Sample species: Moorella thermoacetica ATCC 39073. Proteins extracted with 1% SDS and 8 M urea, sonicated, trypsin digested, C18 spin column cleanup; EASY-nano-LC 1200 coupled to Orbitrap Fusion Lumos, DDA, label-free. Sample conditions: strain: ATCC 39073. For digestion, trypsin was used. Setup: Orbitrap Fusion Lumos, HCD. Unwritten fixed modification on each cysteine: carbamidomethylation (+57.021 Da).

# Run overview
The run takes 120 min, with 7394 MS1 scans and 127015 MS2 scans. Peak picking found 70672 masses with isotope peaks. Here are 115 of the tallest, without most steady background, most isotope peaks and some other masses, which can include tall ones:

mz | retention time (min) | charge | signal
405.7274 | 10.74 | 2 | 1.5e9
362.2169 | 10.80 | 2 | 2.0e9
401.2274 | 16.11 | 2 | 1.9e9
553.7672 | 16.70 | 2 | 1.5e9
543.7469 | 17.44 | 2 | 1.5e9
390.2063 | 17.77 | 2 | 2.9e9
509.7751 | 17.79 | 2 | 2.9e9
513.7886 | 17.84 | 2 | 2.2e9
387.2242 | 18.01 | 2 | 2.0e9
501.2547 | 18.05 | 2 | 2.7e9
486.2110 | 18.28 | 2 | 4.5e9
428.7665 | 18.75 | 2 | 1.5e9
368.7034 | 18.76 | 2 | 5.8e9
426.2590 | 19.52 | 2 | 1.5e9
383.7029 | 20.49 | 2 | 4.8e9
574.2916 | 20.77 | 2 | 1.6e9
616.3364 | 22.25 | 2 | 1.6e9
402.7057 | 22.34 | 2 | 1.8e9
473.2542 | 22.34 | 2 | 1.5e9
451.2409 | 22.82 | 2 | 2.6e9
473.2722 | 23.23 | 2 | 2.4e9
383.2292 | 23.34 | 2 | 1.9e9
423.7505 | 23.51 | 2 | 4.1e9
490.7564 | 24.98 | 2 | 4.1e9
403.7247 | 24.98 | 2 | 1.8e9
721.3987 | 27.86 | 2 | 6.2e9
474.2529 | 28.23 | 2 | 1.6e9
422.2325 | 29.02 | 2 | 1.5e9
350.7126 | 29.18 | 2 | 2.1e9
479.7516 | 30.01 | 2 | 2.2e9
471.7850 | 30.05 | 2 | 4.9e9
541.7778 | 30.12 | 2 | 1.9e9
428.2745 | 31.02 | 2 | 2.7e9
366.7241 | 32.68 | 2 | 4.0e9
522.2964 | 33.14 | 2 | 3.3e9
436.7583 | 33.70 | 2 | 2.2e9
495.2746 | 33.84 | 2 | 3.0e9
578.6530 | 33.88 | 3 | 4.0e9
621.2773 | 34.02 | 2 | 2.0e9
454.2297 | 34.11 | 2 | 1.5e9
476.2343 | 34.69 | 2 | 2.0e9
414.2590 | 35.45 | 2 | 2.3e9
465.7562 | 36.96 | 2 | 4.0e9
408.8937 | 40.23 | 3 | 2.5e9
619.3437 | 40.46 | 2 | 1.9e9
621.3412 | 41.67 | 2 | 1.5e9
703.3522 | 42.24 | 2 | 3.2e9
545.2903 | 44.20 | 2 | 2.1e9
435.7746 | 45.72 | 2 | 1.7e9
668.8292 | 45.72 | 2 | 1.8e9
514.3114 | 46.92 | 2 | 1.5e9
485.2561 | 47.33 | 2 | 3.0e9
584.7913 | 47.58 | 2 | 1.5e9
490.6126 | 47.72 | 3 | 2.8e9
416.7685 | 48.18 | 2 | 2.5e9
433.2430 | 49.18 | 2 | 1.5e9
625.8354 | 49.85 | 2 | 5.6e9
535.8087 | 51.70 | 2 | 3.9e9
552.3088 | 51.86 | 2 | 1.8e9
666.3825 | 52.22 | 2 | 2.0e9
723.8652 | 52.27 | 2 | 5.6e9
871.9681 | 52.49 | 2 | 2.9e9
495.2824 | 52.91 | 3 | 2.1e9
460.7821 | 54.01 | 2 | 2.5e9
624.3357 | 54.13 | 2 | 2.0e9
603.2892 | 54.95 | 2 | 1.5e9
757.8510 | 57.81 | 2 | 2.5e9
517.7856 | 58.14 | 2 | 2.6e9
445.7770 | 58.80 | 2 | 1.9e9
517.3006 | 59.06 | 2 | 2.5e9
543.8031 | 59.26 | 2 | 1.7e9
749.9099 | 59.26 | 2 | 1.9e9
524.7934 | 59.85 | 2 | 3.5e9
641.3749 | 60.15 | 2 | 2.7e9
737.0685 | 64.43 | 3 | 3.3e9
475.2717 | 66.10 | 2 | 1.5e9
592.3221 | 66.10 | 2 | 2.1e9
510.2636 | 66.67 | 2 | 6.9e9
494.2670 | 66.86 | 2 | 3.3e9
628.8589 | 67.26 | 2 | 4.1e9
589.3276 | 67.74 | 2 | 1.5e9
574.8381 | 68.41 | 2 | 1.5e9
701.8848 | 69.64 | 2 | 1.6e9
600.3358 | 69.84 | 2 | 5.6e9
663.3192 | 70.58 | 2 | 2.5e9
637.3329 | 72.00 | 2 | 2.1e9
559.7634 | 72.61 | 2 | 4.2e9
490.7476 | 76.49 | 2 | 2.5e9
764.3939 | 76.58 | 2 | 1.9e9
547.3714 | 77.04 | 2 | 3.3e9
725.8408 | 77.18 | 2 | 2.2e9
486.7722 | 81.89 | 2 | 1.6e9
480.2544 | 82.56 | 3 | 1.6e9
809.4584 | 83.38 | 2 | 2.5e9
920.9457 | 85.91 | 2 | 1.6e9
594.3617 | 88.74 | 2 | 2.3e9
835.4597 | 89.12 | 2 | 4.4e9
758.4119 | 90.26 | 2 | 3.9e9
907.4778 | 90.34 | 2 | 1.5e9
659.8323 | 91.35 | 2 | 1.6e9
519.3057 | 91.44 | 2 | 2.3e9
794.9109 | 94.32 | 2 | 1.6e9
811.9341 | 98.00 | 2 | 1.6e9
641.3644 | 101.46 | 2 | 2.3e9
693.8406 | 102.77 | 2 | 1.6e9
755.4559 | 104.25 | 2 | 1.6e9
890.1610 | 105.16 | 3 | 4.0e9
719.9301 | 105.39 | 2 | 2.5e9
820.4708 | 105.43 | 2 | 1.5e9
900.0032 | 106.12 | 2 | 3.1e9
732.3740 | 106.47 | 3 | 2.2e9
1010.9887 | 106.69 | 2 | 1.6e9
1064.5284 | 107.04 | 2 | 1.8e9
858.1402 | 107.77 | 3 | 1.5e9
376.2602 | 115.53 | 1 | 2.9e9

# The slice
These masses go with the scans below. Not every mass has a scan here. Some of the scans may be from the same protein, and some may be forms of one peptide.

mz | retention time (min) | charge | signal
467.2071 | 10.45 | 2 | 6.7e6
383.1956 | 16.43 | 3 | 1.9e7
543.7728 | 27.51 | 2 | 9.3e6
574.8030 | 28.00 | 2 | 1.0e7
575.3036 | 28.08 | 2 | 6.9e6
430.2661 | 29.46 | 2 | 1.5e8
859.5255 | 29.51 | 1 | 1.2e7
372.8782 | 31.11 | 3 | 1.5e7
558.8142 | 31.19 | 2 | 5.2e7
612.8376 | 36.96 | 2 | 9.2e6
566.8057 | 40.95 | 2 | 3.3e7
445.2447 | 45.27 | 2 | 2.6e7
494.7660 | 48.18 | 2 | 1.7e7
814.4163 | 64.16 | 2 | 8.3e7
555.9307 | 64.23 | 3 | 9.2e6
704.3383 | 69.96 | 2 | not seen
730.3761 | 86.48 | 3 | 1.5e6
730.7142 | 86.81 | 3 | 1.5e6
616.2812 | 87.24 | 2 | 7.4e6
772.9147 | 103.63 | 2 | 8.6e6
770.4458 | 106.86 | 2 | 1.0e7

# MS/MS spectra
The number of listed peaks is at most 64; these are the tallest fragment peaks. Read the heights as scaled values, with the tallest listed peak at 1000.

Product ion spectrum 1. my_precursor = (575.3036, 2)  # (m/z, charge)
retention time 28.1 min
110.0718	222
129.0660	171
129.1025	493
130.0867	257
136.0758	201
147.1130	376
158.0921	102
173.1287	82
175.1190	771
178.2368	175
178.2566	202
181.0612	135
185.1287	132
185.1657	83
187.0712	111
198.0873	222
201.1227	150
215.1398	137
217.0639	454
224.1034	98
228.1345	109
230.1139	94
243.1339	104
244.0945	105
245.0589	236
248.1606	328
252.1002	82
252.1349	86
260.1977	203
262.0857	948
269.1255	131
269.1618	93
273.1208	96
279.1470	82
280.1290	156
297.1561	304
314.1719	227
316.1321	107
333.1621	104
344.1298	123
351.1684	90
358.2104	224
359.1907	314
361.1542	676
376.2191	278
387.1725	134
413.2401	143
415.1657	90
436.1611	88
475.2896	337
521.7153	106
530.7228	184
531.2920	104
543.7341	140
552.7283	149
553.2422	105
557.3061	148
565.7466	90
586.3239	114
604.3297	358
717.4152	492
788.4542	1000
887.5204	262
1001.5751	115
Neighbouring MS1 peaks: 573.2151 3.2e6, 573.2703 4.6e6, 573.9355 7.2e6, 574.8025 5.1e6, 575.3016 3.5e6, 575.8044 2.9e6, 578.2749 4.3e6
Ions assigned:
y1-H2O+: 129.1025
y1-NH3+: 130.0867
y1+: 147.1130
int AL: 185.1287
b2-CH4SO+: 198.0873
int LE-CO: 215.1398
int VQ: 228.1345
int QT: 230.1139
int LE: 243.1339
b2-NH3+: 245.0589
y2+: 248.1606
b2+: 262.0857
b3-CH4SO+: 297.1561
int ALE: 314.1719
a3+: 333.1621
b3-NH3+: 344.1298
y3-H2O+: 358.2104
y3-NH3+: 359.1907
b3+: 361.1542
y3+: 376.2191
int VALE: 413.2401
b4-NH3+: 415.1657
y4+: 475.2896
y5-H2O+: 586.3239
y5+: 604.3297
y6+: 717.4152
y7+: 788.4542
y8+: 887.5204
Proposed sequence: M[Oxidation]NVALEVQTK selected as M+1
Match confidence: 99%
Protein: Gamma-glutamyl phosphate reductase (proA, Q2RKZ6)

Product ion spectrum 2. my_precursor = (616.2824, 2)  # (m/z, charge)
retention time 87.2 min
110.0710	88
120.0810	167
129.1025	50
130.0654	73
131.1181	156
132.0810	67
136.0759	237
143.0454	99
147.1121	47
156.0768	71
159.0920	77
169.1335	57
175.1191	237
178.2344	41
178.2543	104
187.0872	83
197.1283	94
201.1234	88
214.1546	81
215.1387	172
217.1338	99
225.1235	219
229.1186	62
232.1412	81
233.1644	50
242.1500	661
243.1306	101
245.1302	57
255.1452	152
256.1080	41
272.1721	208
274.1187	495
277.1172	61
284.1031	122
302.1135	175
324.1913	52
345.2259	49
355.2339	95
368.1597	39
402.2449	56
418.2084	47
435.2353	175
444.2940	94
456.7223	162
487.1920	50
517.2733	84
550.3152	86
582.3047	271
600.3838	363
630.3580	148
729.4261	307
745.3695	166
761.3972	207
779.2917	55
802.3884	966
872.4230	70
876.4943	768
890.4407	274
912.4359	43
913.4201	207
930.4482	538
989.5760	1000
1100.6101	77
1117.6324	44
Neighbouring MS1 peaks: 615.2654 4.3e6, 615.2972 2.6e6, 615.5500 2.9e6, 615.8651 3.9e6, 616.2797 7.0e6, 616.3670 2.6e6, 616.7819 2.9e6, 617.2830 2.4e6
Ions assigned:
immonium F: 120.0810
immonium Y: 136.0759
immonium W: 159.0920
y1+: 175.1191
y2-NH3+: 255.1452
y2+: 272.1721
a2+: 274.1187
b2-H2O+: 284.1031
b2+: 302.1135
int GYF: 368.1597
y3-NH3+: 418.2084
y3+: 435.2353
b4+: 487.1920
y4+: 582.3047
y5+: 745.3695
y6+: 802.3884
y7-NH3+: 913.4201
y7+: 930.4482
Proposed sequence: DWQGYFYPR
Match confidence: 99%
Protein: DUF72 domain-containing protein (Moth_0268, Q2RLT6)
Likely also present: IQIFEGVVIGR, 2+, precursor 615.87. Ions: y2+ 232.1412, b2+ 242.1500, y3+ 345.2259, b3+ 355.2339, y4+ 444.2940, y6+ 600.3838, y7+ 729.4261, y8+ 876.4943, y9+ 989.5760, y10+ 1117.6324

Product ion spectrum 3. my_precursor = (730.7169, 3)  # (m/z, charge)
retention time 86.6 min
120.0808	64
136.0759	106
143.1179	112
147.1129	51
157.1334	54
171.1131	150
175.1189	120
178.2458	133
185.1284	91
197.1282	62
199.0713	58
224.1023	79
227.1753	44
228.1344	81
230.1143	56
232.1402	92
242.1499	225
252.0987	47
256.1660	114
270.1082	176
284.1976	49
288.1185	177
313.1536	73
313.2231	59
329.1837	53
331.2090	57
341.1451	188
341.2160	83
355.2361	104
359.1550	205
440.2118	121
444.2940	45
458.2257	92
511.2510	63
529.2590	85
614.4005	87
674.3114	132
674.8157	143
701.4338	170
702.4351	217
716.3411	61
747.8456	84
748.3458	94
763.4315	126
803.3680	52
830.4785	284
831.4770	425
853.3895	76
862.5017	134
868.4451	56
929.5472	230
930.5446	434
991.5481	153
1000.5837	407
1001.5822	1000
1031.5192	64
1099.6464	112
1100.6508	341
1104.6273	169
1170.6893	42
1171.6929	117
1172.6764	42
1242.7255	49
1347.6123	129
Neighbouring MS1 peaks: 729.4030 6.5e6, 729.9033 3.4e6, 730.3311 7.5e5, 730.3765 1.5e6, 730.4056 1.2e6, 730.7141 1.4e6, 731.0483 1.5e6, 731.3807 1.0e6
Ions assigned:
immonium F: 120.0808
immonium Y: 136.0759
a2+: 143.1179
b2+: 171.1131
y1+: 175.1189
b3+: 242.1499
a4+: 313.2231
b4+: 341.2160
y11++: 674.3114
y11++ iso1: 674.8157
y6+: 716.3411
y12++: 747.8456
y12++ iso1: 748.3458
y13-NH3++: 803.3680
y7+: 853.3895
y11+: 1347.6123
Proposed sequence: LGAVLLQFPYSFHNNQANR selected as M+1
Match confidence: 90%
Protein: DUF72 domain-containing protein (Moth_0268, Q2RLT6)

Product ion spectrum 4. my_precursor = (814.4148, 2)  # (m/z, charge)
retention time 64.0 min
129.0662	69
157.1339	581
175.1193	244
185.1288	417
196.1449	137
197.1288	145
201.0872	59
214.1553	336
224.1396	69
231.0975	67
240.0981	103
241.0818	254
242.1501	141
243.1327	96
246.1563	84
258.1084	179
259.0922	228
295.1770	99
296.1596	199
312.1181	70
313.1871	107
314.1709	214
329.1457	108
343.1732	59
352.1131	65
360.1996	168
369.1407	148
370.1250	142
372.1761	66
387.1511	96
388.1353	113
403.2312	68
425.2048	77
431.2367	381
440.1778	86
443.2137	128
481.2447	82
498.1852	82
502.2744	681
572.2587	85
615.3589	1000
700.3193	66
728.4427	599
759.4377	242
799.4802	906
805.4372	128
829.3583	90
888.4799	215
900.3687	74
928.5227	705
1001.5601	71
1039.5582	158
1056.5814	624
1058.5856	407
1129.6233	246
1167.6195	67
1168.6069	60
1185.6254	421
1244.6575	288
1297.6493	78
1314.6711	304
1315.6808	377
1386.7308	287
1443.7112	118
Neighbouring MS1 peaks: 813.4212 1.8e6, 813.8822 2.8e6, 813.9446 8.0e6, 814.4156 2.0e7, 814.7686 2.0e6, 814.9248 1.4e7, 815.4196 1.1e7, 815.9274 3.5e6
Ions assigned:
a2+: 157.1339
y1+: 175.1193
b2+: 185.1288
int EA: 201.0872
int EE-CO: 231.0975
int EQ-H2O: 240.0981
int EE-H2O: 241.0818
int LE: 243.1327
y2+: 246.1563
int EQ: 258.1084
int EE: 259.0922
b3-H2O+: 296.1596
b3+: 314.1709
int QEA: 329.1457
y3-NH3+: 343.1732
y3+: 360.1996
int EEQ-H2O: 369.1407
int EEE-H2O: 370.1250
int LEE: 372.1761
int EEQ: 387.1511
int EEE: 388.1353
b4-H2O+: 425.2048
y4+: 431.2367
b4+: 443.2137
y5+: 502.2744
b5+: 572.2587
y6+: 615.3589
b6+: 700.3193
y7+: 728.4427
y8+: 799.4802
b7+: 829.3583
y9+: 928.5227
y10-NH3+: 1039.5582
y10+: 1056.5814
y11-H2O+: 1167.6195
y11-NH3+: 1168.6069
y11+: 1185.6254
y12-NH3+: 1297.6493
y12+: 1314.6711
y12+ iso1: 1315.6808
y13+: 1443.7112
Proposed sequence: ALEEEQEAILAANAR
Match confidence: 90%
Protein: Gamma-glutamyl phosphate reductase (proA, Q2RKZ6)

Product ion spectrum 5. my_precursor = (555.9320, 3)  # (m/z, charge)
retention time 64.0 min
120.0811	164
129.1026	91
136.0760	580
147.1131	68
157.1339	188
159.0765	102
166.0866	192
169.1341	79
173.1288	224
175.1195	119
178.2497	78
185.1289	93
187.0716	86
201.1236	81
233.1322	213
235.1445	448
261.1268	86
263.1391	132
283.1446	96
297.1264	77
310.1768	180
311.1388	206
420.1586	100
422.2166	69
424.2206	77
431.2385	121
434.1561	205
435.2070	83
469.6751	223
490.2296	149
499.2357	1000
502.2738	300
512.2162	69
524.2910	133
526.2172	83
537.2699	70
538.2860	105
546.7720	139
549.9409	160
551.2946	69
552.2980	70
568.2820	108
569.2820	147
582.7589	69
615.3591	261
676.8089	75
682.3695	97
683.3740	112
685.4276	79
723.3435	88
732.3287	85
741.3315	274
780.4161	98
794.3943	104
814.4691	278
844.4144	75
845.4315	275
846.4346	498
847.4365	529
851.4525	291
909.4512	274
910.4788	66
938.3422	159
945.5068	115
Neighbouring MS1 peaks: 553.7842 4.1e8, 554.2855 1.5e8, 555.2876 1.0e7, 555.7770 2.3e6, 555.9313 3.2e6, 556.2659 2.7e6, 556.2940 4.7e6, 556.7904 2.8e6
Against scan 4, this peptide measures about 37.96 Da heavier. Recurring here: that scan's b2+, y1+, y4+, y5+ and y6+.
Ions assigned:
a2+: 157.1339
y1+: 175.1195
b2+: 185.1289
y4+: 431.2385
y5+: 502.2738
y6+: 615.3591
y12++: 676.8089
y13-H2O++: 732.3287
y13++: 741.3315
b8+: 938.3422
Proposed sequence: ALEEEQEAILAANAR plus a calcium ion in place of two protons (+37.947 Da), site not determined
Match confidence: 90%
Protein: Gamma-glutamyl phosphate reductase (proA, Q2RKZ6)

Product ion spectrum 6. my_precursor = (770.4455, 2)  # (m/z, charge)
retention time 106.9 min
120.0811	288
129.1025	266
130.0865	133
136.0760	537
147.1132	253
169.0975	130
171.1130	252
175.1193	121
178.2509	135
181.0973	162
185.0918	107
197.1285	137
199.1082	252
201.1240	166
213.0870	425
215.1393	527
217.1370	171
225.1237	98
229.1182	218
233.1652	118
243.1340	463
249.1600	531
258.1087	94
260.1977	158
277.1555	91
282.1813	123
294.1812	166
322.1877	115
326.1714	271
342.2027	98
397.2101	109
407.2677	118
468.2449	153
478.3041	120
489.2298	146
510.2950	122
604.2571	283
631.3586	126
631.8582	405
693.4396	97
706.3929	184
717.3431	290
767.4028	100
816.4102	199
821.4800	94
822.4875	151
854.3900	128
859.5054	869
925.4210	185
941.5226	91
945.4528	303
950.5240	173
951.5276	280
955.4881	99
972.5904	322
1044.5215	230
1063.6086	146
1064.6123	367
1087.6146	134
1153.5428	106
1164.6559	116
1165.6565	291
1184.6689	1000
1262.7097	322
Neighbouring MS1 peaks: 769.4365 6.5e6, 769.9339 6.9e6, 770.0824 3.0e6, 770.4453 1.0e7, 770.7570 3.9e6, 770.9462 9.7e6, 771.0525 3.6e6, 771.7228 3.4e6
Ions assigned:
immonium F: 120.0811
y1+: 175.1193
a2+: 215.1393
b2-H2O+: 225.1237
b2+: 243.1340
y2+: 322.1877
int LPD: 326.1714
y5-H2O+: 631.3586
y7+: 859.5054
y8+: 972.5904
y9+: 1087.6146
y10+: 1184.6689
Proposed sequence: ELLPDLPLVVEFR
Match confidence: 99%
Protein: DUF72 domain-containing protein (Moth_0268, Q2RLT6)

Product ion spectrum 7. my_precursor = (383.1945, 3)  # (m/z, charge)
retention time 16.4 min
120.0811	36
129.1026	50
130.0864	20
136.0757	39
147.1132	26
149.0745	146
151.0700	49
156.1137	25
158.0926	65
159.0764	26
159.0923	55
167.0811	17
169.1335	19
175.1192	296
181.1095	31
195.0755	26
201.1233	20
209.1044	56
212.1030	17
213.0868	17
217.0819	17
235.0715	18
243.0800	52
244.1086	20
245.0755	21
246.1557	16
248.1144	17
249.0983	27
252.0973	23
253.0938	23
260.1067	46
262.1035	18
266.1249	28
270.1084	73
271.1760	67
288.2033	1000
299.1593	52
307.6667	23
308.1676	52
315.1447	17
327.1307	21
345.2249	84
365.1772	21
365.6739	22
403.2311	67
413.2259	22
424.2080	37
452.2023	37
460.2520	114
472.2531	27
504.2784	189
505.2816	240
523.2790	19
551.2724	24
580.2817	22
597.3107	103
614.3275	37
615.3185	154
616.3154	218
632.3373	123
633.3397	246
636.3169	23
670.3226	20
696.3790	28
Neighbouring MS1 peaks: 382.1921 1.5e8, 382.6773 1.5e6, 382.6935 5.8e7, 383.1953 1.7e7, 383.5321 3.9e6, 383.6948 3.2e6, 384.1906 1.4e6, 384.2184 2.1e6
Ions assigned:
y1-NH3+: 158.0926
immonium W: 159.0923
y1+: 175.1192
a2+: 181.1095
b2+: 209.1044
b3-H2O+: 248.1144
b3+: 266.1249
y5++: 299.1593
int AGW: 315.1447
y3+: 345.2249
a4+: 424.2080
b4+: 452.2023
y4+: 460.2520
a5+: 523.2790
b5+: 551.2724
y5-NH3+: 580.2817
y5+: 597.3107
b6-H2O+: 670.3226
y6+: 696.3790
Proposed sequence: HAGWVHDAVR
Match confidence: 90%
Protein: DUF72 domain-containing protein (Moth_0268, Q2RLT6)

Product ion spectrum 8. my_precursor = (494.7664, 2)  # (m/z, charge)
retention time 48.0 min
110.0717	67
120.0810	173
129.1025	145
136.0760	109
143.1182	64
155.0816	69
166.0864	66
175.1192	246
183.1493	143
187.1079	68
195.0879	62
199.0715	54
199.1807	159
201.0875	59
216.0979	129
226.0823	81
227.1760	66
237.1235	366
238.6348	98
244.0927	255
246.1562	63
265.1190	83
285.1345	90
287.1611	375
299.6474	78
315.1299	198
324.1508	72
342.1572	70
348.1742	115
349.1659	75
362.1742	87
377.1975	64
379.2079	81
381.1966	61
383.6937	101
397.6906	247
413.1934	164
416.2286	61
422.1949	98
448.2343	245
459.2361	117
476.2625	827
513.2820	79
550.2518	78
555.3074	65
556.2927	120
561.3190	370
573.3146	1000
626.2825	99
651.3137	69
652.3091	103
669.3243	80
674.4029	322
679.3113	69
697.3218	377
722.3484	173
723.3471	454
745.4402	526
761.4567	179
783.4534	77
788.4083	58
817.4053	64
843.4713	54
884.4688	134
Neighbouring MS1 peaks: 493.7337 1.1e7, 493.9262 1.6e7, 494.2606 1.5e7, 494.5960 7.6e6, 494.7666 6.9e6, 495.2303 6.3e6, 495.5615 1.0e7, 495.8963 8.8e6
Ions assigned:
y1+: 175.1192
a2+: 216.0979
b2-H2O+: 226.0823
b2+: 244.0927
y2+: 246.1562
b3+: 315.1299
y3+: 377.1975
y4+: 448.2343
y5+: 561.3190
y6+: 674.4029
y7+: 745.4402
Proposed sequence: NEALLAMAR
Match confidence: 99%
Protein: Gamma-glutamyl phosphate reductase (proA, Q2RKZ6)
Likely also present: FHHGFAPLPPGFR, 3+, precursor 493.93. Ions: b2+ 285.1345, y3+ 379.2079, b3+ 422.1949, y4+ 476.2625, y5+ 573.3146, b5+ 626.2825, b6+ 697.3218, y7+ 783.4534

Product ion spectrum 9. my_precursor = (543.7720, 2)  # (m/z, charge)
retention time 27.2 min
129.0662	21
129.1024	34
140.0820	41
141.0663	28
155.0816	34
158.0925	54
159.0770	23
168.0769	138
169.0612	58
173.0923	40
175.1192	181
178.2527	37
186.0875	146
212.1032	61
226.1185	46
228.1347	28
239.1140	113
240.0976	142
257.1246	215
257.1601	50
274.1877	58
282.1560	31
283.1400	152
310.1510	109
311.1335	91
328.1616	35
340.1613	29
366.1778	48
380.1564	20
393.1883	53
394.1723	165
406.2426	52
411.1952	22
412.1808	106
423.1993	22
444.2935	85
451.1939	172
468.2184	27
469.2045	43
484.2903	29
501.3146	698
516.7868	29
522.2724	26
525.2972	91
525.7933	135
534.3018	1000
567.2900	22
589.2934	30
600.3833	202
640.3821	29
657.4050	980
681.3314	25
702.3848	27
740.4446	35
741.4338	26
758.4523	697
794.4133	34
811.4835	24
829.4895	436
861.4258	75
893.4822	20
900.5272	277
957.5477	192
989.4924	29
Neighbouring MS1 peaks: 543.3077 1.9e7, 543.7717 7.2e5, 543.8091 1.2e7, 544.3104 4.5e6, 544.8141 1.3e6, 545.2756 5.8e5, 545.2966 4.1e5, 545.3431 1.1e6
Ions assigned:
y1-NH3+: 158.0925
y1+: 175.1192
b2+: 226.1185
b3+: 340.1613
y7+: 861.4258
y8+: 989.4924
Proposed sequence: PQNLEQMAR
Match confidence: 30%
Alternatives: another sequence or form (prob. 70%)
Protein: DUF72 domain-containing protein (Moth_0268, Q2RLT6), if the peptide is right

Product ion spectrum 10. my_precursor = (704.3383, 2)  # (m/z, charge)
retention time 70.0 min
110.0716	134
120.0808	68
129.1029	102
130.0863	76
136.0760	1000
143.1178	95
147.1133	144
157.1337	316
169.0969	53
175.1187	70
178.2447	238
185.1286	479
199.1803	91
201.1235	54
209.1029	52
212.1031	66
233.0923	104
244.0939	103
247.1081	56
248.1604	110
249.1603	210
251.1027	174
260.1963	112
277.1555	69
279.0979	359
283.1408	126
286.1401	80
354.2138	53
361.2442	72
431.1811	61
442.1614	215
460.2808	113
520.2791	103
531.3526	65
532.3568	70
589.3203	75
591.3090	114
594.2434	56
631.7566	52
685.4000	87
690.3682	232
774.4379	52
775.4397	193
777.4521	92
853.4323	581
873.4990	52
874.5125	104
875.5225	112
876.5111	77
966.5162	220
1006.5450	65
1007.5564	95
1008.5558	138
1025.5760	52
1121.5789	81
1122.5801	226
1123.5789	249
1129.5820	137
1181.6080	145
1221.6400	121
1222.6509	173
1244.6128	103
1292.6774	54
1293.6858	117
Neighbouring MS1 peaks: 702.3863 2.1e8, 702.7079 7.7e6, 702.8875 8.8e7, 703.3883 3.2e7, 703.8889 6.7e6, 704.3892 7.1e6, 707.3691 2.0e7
Ions assigned:
y1-H2O+: 129.1029
y1-NH3+: 130.0863
immonium Y: 136.0760
y1+: 147.1133
a2+: 251.1027
y2+: 260.1963
b2+: 279.0979
int TEAE: 431.1811
b3+: 442.1614
y4+: 460.2808
y5+: 589.3203
y6+: 690.3682
y7+: 853.4323
y8+: 966.5162
y9+: 1129.5820
y10+: 1244.6128
Proposed sequence: YDYLYTEAELK
Match confidence: 99%
Protein: DUF72 domain-containing protein (Moth_0268, Q2RLT6)

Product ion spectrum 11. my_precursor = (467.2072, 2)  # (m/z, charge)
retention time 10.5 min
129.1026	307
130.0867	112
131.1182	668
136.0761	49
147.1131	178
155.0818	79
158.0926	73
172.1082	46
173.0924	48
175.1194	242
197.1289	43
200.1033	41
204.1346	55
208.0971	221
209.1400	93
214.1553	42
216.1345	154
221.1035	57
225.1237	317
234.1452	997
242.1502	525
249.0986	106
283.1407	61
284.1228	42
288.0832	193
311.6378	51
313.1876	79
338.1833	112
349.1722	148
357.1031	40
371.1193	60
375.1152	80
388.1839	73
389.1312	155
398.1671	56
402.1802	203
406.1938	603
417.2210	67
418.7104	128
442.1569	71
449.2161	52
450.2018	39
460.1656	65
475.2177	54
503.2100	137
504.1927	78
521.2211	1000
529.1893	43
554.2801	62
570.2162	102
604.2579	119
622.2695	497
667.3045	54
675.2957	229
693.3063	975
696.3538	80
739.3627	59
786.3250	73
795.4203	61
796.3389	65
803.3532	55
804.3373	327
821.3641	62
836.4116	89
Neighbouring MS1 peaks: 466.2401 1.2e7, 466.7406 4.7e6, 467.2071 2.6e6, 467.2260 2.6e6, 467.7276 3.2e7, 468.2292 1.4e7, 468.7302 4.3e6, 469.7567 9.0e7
Ions assigned:
immonium Y: 136.0761
y1-NH3+: 158.0926
y1+: 175.1194
b2-H2O+: 249.0986
y3-H2O+: 449.2161
y3-NH3+: 450.2018
y5+: 667.3045
y6+: 796.3389
Proposed sequence: HEEAYER
Match confidence: 50%
Alternatives: another sequence or form (prob. 50%)
Protein: DUF72 domain-containing protein (Moth_0268, Q2RLT6), if the peptide is right

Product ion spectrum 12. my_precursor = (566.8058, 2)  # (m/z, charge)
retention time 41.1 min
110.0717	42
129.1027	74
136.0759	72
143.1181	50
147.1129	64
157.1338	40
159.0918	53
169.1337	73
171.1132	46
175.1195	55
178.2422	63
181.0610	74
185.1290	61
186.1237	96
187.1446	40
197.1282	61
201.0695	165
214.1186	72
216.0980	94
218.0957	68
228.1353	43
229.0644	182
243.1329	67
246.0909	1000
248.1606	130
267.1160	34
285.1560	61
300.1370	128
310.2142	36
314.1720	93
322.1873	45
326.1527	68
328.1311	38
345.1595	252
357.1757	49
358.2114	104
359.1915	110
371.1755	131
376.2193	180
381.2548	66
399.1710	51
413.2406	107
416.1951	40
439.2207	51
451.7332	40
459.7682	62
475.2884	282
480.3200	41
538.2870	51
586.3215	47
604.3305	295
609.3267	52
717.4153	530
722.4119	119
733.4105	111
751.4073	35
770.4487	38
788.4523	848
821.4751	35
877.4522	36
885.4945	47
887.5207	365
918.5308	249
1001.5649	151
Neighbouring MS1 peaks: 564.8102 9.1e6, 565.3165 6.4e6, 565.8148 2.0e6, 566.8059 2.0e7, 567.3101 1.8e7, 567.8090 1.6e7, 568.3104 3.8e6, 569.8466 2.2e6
Ions assigned:
y1-H2O+: 129.1027
int VA-CO: 143.1181
y1+: 147.1129
int AL-CO: 157.1338
int VA: 171.1132
int AL: 185.1290
int NV-CO: 186.1237
int NV: 214.1186
a2+: 218.0957
int VQ: 228.1353
b2-NH3+: 229.0644
int LE: 243.1329
b2+: 246.0909
y2+: 248.1606
int NVA: 285.1560
int ALE: 314.1720
b3-NH3+: 328.1311
b3+: 345.1595
int EVQ: 357.1757
y3-H2O+: 358.2114
y3-NH3+: 359.1915
y3+: 376.2193
b4-NH3+: 399.1710
int VALE: 413.2406
b4+: 416.1951
y4+: 475.2884
y5-H2O+: 586.3215
y5+: 604.3305
y6+: 717.4153
y7-H2O+: 770.4487
y7+: 788.4523
y8+: 887.5207
y9+: 1001.5649
Proposed sequence: MNVALEVQTK
Match confidence: 99%
Protein: Gamma-glutamyl phosphate reductase (proA, Q2RKZ6)

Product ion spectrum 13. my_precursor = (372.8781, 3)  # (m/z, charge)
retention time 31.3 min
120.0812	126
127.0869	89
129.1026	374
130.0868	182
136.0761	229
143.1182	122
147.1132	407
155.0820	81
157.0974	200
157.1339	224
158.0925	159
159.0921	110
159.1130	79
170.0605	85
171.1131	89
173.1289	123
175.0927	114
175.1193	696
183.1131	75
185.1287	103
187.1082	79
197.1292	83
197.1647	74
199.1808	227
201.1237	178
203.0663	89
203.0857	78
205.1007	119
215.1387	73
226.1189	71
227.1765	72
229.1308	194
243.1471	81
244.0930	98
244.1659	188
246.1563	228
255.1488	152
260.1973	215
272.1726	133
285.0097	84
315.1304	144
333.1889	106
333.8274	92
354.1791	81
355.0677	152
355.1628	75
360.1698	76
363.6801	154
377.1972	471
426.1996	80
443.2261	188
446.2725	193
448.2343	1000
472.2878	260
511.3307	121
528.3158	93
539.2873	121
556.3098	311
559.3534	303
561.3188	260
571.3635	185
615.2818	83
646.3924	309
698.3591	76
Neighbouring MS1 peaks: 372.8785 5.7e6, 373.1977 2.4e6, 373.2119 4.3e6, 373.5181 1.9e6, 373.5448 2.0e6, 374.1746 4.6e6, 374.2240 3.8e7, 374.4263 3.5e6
Compared with scan 8, this peptide measures about 128.09 Da heavier. Shared peaks include scan 8's y1+, y2+, y3+, y4+ and y5+. Moved by the same mass: scan 8's b3+ to 443.2261 (b4+ here).
Ions assigned:
y1-NH3+: 158.0925
y1+: 175.1193
b2-NH3+: 226.1189
y2-NH3+: 229.1308
b2+: 243.1471
y2+: 246.1563
int NEA: 315.1304
b3-H2O+: 354.1791
b3-NH3+: 355.1628
y3-NH3+: 360.1698
y3+: 377.1972
b4-NH3+: 426.1996
b4+: 443.2261
y4+: 448.2343
a5+: 528.3158
b5-NH3+: 539.2873
b5+: 556.3098
y5+: 561.3188
Proposed sequence: KNEALLAMAR
Match confidence: 99%
Protein: Gamma-glutamyl phosphate reductase (proA, Q2RKZ6)

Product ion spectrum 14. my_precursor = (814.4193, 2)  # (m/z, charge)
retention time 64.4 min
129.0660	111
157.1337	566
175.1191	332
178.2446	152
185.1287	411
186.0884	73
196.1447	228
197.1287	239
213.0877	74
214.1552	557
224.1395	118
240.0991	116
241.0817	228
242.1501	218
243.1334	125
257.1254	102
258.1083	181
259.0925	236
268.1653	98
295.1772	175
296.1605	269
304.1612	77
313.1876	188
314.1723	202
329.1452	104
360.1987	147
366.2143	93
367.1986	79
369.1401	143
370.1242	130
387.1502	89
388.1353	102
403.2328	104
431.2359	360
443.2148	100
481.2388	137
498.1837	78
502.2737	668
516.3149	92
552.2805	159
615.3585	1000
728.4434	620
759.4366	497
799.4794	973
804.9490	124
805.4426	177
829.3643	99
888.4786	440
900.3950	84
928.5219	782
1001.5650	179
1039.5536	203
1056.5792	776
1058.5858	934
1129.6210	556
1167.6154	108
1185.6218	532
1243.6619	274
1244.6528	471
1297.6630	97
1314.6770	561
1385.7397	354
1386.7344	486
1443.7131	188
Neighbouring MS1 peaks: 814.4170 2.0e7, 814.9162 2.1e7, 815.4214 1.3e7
The same precursor as scan 4 and at about the same time. Shared peaks include that scan's y6+, y7+, y8+, y9+, y10+, y11+, y12+ and y13+.
Ions assigned:
a2+: 157.1337
y1+: 175.1191
b2+: 185.1287
int AN: 186.0884
int EQ-H2O: 240.0991
int EE-H2O: 241.0817
int LE: 243.1334
int AAN: 257.1254
int EQ: 258.1083
int EE: 259.0925
b3-H2O+: 296.1605
b3+: 314.1723
int QEA: 329.1452
y3+: 360.1987
int EEQ-H2O: 369.1401
int EEE-H2O: 370.1242
int EEQ: 387.1502
int EEE: 388.1353
y4+: 431.2359
b4+: 443.2148
y5+: 502.2737
y6+: 615.3585
y7+: 728.4434
y8+: 799.4794
b7+: 829.3643
b8+: 900.3950
y9+: 928.5219
y10-NH3+: 1039.5536
y10+: 1056.5792
y11-H2O+: 1167.6154
y11+: 1185.6218
y12+: 1314.6770
y13+: 1443.7131
Proposed sequence: ALEEEQEAILAANAR
Match confidence: 99%
Protein: Gamma-glutamyl phosphate reductase (proA, Q2RKZ6)

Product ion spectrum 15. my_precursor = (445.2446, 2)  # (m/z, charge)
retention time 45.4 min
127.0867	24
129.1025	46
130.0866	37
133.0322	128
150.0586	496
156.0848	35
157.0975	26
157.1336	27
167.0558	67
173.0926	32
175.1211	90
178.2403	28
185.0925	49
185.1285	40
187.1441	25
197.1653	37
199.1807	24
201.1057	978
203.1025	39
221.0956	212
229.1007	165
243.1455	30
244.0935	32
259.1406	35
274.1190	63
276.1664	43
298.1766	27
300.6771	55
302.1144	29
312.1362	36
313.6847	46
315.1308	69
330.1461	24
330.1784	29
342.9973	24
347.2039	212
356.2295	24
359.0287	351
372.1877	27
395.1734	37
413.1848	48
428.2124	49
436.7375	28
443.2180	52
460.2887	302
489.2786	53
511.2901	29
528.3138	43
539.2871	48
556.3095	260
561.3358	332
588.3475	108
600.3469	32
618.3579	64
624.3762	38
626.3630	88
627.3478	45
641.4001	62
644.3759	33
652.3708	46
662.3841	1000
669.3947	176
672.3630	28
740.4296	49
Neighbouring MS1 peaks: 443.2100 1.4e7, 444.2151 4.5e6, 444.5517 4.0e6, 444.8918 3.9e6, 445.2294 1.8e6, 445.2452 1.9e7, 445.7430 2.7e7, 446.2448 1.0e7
Compared with scan 13, the neutral mass is about 227.14 Da lighter. Recurring here: scan 13's b2+ and b5+. Shifted by that mass: scan 13's y3+ to 150.0586 (y1+ here), y4+ to 221.0956 (y2+ here).
Ions assigned:
y1+: 150.0586
y2+: 221.0956
b2+: 243.1455
int NEA: 315.1308
b3+: 372.1877
int NEAL: 428.2124
a5+: 528.3138
b5-NH3+: 539.2871
b5+: 556.3095
a6+: 641.4001
b6-NH3+: 652.3708
b6+: 669.3947
b7+: 740.4296
Proposed sequence: KNEALLAM
Match confidence: 99%
Protein: Gamma-glutamyl phosphate reductase (proA, Q2RKZ6)

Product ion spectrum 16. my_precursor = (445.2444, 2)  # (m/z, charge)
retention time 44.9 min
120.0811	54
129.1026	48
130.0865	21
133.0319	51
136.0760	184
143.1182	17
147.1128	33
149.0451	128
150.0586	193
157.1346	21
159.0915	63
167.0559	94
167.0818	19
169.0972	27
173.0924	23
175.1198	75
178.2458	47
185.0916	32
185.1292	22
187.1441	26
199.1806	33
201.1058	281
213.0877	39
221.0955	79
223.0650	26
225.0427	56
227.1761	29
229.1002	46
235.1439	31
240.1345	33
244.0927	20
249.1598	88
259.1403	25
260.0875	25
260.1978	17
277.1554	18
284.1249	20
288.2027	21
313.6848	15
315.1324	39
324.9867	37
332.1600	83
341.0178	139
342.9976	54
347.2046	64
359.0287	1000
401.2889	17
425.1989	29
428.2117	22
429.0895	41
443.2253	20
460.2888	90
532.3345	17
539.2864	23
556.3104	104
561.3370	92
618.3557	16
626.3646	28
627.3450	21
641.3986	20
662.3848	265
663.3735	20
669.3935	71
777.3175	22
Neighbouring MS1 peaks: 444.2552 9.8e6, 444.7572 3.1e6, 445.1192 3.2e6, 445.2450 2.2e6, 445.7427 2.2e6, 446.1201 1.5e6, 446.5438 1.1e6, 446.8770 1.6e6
Same precursor as scan 15. Recurring here: scan 15's b5+, b6+, y1+ and y2+.
Ions assigned:
y1+: 150.0586
y2+: 221.0955
b4+: 443.2253
b5-NH3+: 539.2864
b5+: 556.3104
a6+: 641.3986
b6+: 669.3935
Proposed sequence: KNEALLAM
Match confidence: 65%
Alternatives: another sequence or form (prob. 35%)
Protein: Gamma-glutamyl phosphate reductase (proA, Q2RKZ6), if the peptide is right

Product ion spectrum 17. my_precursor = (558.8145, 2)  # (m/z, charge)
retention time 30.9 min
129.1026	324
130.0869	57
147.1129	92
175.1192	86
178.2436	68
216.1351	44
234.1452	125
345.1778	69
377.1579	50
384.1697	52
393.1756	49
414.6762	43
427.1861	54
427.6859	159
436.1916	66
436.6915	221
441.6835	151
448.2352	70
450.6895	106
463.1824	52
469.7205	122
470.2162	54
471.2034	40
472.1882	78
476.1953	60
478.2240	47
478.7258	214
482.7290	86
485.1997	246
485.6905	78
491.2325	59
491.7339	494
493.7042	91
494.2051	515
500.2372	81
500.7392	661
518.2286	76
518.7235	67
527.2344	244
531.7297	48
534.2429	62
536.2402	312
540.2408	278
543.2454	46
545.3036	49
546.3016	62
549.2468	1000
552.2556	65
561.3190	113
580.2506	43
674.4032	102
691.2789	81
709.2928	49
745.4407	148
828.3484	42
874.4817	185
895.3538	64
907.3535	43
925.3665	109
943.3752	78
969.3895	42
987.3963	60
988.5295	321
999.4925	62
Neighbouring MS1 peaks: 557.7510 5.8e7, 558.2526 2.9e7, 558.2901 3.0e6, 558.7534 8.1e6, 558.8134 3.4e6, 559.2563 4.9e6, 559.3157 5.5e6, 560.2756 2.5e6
Same neutral mass as scan 13, in a different charge state and at about the same time. The peaks in common include scan 13's y1+, y4+ and y5+.
Ions assigned:
y1+: 175.1192
y4+: 448.2352
y5+: 561.3190
y6+: 674.4032
y7+: 745.4407
y8+: 874.4817
y9+: 988.5295
Proposed sequence: KNEALLAMAR
Match confidence: 90%
Protein: Gamma-glutamyl phosphate reductase (proA, Q2RKZ6)

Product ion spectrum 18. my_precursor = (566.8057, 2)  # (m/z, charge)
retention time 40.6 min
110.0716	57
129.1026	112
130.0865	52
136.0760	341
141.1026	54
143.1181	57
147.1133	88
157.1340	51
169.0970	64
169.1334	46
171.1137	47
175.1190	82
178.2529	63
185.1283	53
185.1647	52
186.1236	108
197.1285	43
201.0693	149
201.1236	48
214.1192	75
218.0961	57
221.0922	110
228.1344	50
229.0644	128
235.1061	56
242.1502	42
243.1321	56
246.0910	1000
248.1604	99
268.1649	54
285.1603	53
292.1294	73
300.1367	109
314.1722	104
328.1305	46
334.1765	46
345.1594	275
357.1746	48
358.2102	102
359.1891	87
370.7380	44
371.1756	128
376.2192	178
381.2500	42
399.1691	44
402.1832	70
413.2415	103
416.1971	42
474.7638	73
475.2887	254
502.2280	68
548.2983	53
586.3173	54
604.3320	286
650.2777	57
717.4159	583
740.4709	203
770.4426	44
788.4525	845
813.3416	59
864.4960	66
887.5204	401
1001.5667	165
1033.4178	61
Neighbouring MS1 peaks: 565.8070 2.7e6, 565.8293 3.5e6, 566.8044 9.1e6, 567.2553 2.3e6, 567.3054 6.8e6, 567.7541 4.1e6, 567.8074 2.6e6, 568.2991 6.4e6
The same precursor as scan 12. Recurring here: scan 12's y2+, y3+, y4+, y5+, y6+, y7+, y8+ and y9+.
Ions assigned:
y1-H2O+: 129.1026
y1-NH3+: 130.0865
int VA-CO: 143.1181
y1+: 147.1133
int AL-CO: 157.1340
int VA: 171.1137
int AL: 185.1283
int NV-CO: 186.1236
int NV: 214.1192
a2+: 218.0961
int VQ: 228.1344
b2-NH3+: 229.0644
int LE: 243.1321
b2+: 246.0910
y2+: 248.1604
int ALE: 314.1722
b3-NH3+: 328.1305
b3+: 345.1594
int EVQ: 357.1746
y3-H2O+: 358.2102
y3-NH3+: 359.1891
y3+: 376.2192
b4-NH3+: 399.1691
int VALE: 413.2415
b4+: 416.1971
y4+: 475.2887
y5-H2O+: 586.3173
y5+: 604.3320
y6+: 717.4159
y7-H2O+: 770.4426
y7+: 788.4525
y8+: 887.5204
y9+: 1001.5667
Proposed sequence: MNVALEVQTK
Match confidence: 99%
Protein: Gamma-glutamyl phosphate reductase (proA, Q2RKZ6)

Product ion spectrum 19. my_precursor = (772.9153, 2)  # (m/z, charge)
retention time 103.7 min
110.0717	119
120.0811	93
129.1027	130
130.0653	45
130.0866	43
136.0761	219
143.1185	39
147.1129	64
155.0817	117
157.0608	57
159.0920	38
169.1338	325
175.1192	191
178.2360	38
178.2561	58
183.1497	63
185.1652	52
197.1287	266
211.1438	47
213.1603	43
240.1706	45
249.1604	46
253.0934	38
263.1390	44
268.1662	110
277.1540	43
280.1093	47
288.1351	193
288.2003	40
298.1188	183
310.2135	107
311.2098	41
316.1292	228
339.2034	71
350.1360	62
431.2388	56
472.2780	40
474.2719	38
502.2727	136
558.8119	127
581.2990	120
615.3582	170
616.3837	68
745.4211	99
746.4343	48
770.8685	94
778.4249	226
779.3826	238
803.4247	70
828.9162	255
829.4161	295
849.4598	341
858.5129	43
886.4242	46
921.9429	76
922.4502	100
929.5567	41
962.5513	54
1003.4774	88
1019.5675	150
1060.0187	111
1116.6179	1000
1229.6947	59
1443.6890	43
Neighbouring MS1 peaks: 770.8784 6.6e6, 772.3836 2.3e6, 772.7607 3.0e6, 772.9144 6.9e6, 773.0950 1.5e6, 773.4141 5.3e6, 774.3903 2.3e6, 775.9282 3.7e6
Ions assigned:
immonium Y: 136.0761
int PG: 155.0817
immonium W: 159.0920
y1+: 175.1192
int LP-CO: 183.1497
int LP: 211.1438
int YL-CO: 249.1604
int LPG: 268.1662
int YL: 277.1540
a2+: 288.1351
b2-H2O+: 298.1188
b2+: 316.1292
int PGIA: 339.2034
y4+: 431.2388
y5+: 502.2727
y11++: 558.8119
y6+: 615.3582
y7+: 778.4249
y8+: 849.4598
y9+: 962.5513
y10+: 1019.5675
y11+: 1116.6179
y12+: 1229.6947
Proposed sequence: EWLPGIAYLAGQAR
Match confidence: 99%
Protein: DUF72 domain-containing protein (Moth_0268, Q2RLT6)

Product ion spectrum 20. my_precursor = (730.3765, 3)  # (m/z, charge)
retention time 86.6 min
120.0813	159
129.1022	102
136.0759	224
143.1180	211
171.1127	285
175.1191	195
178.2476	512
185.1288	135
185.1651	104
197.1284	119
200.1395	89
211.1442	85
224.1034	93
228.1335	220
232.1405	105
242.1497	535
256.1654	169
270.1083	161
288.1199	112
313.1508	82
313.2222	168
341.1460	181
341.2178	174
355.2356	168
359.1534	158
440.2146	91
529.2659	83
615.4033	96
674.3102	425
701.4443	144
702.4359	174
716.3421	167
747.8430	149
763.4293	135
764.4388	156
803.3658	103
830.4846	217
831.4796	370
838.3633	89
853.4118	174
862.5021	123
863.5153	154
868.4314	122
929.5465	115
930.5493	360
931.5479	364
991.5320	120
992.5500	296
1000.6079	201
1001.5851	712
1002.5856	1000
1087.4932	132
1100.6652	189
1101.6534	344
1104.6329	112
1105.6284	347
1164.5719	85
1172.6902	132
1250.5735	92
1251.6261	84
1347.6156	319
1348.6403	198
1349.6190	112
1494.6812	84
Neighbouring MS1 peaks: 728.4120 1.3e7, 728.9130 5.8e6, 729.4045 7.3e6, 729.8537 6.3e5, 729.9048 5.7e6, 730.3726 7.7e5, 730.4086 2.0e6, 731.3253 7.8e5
Ions assigned:
immonium F: 120.0813
immonium Y: 136.0759
a2+: 143.1180
b2+: 171.1127
y1+: 175.1191
int GAV: 228.1335
b3+: 242.1497
a4+: 313.2222
b4+: 341.2178
int LLQ: 355.2356
y11++: 674.3102
y6+: 716.3421
y12++: 747.8430
y13-NH3++: 803.3658
y7+: 853.4118
y14++: 868.4314
y9+: 1087.4932
y10+: 1250.5735
y11+: 1347.6156
y12+: 1494.6812
Proposed sequence: LGAVLLQFPYSFHNNQANR
Match confidence: 90%
Protein: DUF72 domain-containing protein (Moth_0268, Q2RLT6)

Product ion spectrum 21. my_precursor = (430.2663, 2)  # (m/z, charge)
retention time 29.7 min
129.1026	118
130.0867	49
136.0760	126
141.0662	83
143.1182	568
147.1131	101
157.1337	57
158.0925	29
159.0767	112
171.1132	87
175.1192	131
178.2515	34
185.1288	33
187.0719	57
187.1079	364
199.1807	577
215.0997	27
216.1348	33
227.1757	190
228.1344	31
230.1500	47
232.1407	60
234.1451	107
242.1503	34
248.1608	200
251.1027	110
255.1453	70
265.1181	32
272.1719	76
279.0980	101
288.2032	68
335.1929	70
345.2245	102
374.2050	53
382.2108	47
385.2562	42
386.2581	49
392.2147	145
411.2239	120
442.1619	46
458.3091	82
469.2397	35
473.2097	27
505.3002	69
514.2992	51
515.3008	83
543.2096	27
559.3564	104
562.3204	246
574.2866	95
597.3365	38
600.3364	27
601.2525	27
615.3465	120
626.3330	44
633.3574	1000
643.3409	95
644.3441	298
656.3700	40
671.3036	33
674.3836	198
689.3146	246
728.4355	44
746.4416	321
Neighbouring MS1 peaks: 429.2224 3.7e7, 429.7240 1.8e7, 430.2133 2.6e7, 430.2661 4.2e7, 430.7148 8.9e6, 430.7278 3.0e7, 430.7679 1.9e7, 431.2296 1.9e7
Ions assigned:
y1-H2O+: 129.1026
y1-NH3+: 130.0867
int GT-H2O: 141.0662
int GL-CO: 143.1182
y1+: 147.1131
int LA-CO: 157.1337
int GT: 159.0767
int GL: 171.1132
int LA: 185.1288
a2+: 199.1807
y2-H2O+: 216.1348
b2+: 227.1757
int GLG: 228.1344
y2+: 234.1451
int LAG: 242.1503
y3+: 335.1929
y4-H2O+: 374.2050
y4+: 392.2147
y5+: 505.3002
y6+: 562.3204
y7-H2O+: 615.3465
y7+: 633.3574
y8-H2O+: 728.4355
y8+: 746.4416
Proposed sequence: ILAGLGTSK
Match confidence: 99%
Protein: Gamma-glutamyl phosphate reductase (proA, Q2RKZ6)
Likely also present: GEDTLLGR, 2+, precursor 430.73. Ions: y1+ 175.1192, b2+ 187.0719, y2+ 232.1407, y3+ 345.2245, y4+ 458.3091, y5+ 559.3564, y6+ 674.3836

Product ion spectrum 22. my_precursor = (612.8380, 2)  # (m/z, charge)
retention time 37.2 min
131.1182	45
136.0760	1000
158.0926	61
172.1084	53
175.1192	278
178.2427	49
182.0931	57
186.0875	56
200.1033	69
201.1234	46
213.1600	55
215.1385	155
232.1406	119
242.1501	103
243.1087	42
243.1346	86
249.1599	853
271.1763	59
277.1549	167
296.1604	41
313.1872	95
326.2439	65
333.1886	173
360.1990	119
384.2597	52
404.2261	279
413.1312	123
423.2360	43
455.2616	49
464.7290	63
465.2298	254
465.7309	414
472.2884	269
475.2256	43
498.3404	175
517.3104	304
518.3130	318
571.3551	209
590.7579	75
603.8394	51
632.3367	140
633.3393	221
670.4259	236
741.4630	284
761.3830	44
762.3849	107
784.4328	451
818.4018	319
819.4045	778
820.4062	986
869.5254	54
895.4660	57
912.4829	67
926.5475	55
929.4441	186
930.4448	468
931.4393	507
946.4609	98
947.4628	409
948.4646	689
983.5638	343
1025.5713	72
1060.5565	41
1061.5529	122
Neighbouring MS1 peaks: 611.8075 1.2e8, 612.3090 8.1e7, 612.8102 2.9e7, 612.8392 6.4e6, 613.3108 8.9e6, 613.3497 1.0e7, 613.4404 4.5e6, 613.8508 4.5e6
Ions assigned:
y1-NH3+: 158.0926
a2+: 172.1084
y1+: 175.1192
b2-H2O+: 182.0931
b2+: 200.1033
y2+: 232.1406
b3-NH3+: 296.1604
b3+: 313.1872
y3+: 360.1990
b4-H2O+: 423.2360
y4+: 475.2256
precursor-H2O++: 603.8394
y7+: 784.4328
y8-NH3+: 895.4660
y8+: 912.4829
y9+: 1025.5713
Proposed sequence: QALQPLVDQGR
Match confidence: 90%
Protein: DUF72 domain-containing protein (Moth_0268, Q2RLT6)
Likely also present: YLQGEDLATGR, 2+, precursor 611.81. Ions: b2+ 277.1549, y3+ 333.1886, y4+ 404.2261, y5+ 517.3104, y6+ 632.3367, y7+ 761.3830, y8+ 818.4018, y9+ 946.4609

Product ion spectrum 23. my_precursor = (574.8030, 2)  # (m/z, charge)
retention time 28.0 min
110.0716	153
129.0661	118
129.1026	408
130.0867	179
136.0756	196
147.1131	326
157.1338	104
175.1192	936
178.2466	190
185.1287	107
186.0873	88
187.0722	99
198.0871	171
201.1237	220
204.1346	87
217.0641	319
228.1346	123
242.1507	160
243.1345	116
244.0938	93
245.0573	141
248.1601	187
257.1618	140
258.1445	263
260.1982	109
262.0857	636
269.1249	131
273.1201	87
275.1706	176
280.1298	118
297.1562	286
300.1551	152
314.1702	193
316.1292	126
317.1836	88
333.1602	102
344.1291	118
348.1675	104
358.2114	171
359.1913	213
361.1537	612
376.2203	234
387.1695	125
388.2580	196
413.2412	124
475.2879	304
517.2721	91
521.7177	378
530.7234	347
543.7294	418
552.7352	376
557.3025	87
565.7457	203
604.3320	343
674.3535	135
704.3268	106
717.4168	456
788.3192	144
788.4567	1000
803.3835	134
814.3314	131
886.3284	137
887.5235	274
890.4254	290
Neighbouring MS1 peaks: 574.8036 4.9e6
Compared with scan 12, the neutral mass is about 15.99 Da heavier. Recurring here: scan 12's y1+, y2+, y3+, y4+, y5+, y6+, y7+ and y8+. Shifted by that mass: scan 12's b2+ to 262.0857, b3+ to 361.1537.
Ions assigned:
y1-H2O+: 129.1026
y1-NH3+: 130.0867
y1+: 147.1131
b2-CH4SO+: 198.0871
b2-NH3+: 245.0573
y2+: 248.1601
b2+: 262.0857
b3-CH4SO+: 297.1562
int ALE: 314.1702
a3+: 333.1602
b3-NH3+: 344.1291
y3-H2O+: 358.2114
y3-NH3+: 359.1913
b3+: 361.1537
y3+: 376.2203
int VALE: 413.2412
y4+: 475.2879
y5+: 604.3320
y6+: 717.4168
y7+: 788.4567
y8+: 887.5235
Proposed sequence: M[Oxidation]NVALEVQTK
Match confidence: 99%
Protein: Gamma-glutamyl phosphate reductase (proA, Q2RKZ6)

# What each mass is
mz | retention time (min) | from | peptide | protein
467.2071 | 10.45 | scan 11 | HEEAYER (uncertain) | DUF72 domain-containing protein (Q2RLT6), if the peptide is right
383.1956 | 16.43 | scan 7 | HAGWVHDAVR | DUF72 domain-containing protein (Q2RLT6)
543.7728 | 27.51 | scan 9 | PQNLEQMAR (only a guess) | DUF72 domain-containing protein (Q2RLT6), if the peptide is right
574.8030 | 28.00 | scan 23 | M[Oxidation]NVALEVQTK | proA
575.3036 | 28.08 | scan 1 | M[Oxidation]NVALEVQTK selected as M+1 | proA
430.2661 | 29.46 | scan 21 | ILAGLGTSK | proA
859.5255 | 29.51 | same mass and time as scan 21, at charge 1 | ILAGLGTSK | proA
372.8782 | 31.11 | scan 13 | KNEALLAMAR | proA
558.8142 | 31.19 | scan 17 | KNEALLAMAR | proA
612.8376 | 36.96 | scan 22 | QALQPLVDQGR | DUF72 domain-containing protein (Q2RLT6)
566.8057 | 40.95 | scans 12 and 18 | MNVALEVQTK | proA
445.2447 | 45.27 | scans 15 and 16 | KNEALLAM | proA
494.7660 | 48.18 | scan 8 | NEALLAMAR | proA
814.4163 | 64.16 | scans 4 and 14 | ALEEEQEAILAANAR | proA
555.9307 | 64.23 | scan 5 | ALEEEQEAILAANAR with a calcium ion in place of two protons (+37.947 Da); the site is not settled | proA
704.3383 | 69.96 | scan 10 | YDYLYTEAELK | DUF72 domain-containing protein (Q2RLT6)
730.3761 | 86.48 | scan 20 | LGAVLLQFPYSFHNNQANR | DUF72 domain-containing protein (Q2RLT6)
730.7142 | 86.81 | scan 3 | LGAVLLQFPYSFHNNQANR selected as M+1 | DUF72 domain-containing protein (Q2RLT6)
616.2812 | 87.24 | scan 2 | DWQGYFYPR | DUF72 domain-containing protein (Q2RLT6)
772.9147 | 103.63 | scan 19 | EWLPGIAYLAGQAR | DUF72 domain-containing protein (Q2RLT6)
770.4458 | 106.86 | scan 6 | ELLPDLPLVVEFR | DUF72 domain-containing protein (Q2RLT6)

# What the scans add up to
- Scans 1, 4, 5, 8, 12, 13, 14, 15, 17, 18, 21 and 23: 6 peptides of Gamma-glutamyl phosphate reductase (proA, Q2RKZ6). These scans cover residues 1-10 and 20-53 of its 418 residues. Scan 16 may belong here too.
- Scans 2, 3, 6, 7, 10, 19, 20 and 22: 7 peptides of DUF72 domain-containing protein (Moth_0268, Q2RLT6). These scans cover residues 39-47, 118-147, 155-177 and 232-256 of its 286 residues. Scans 9 and 11 may belong here too.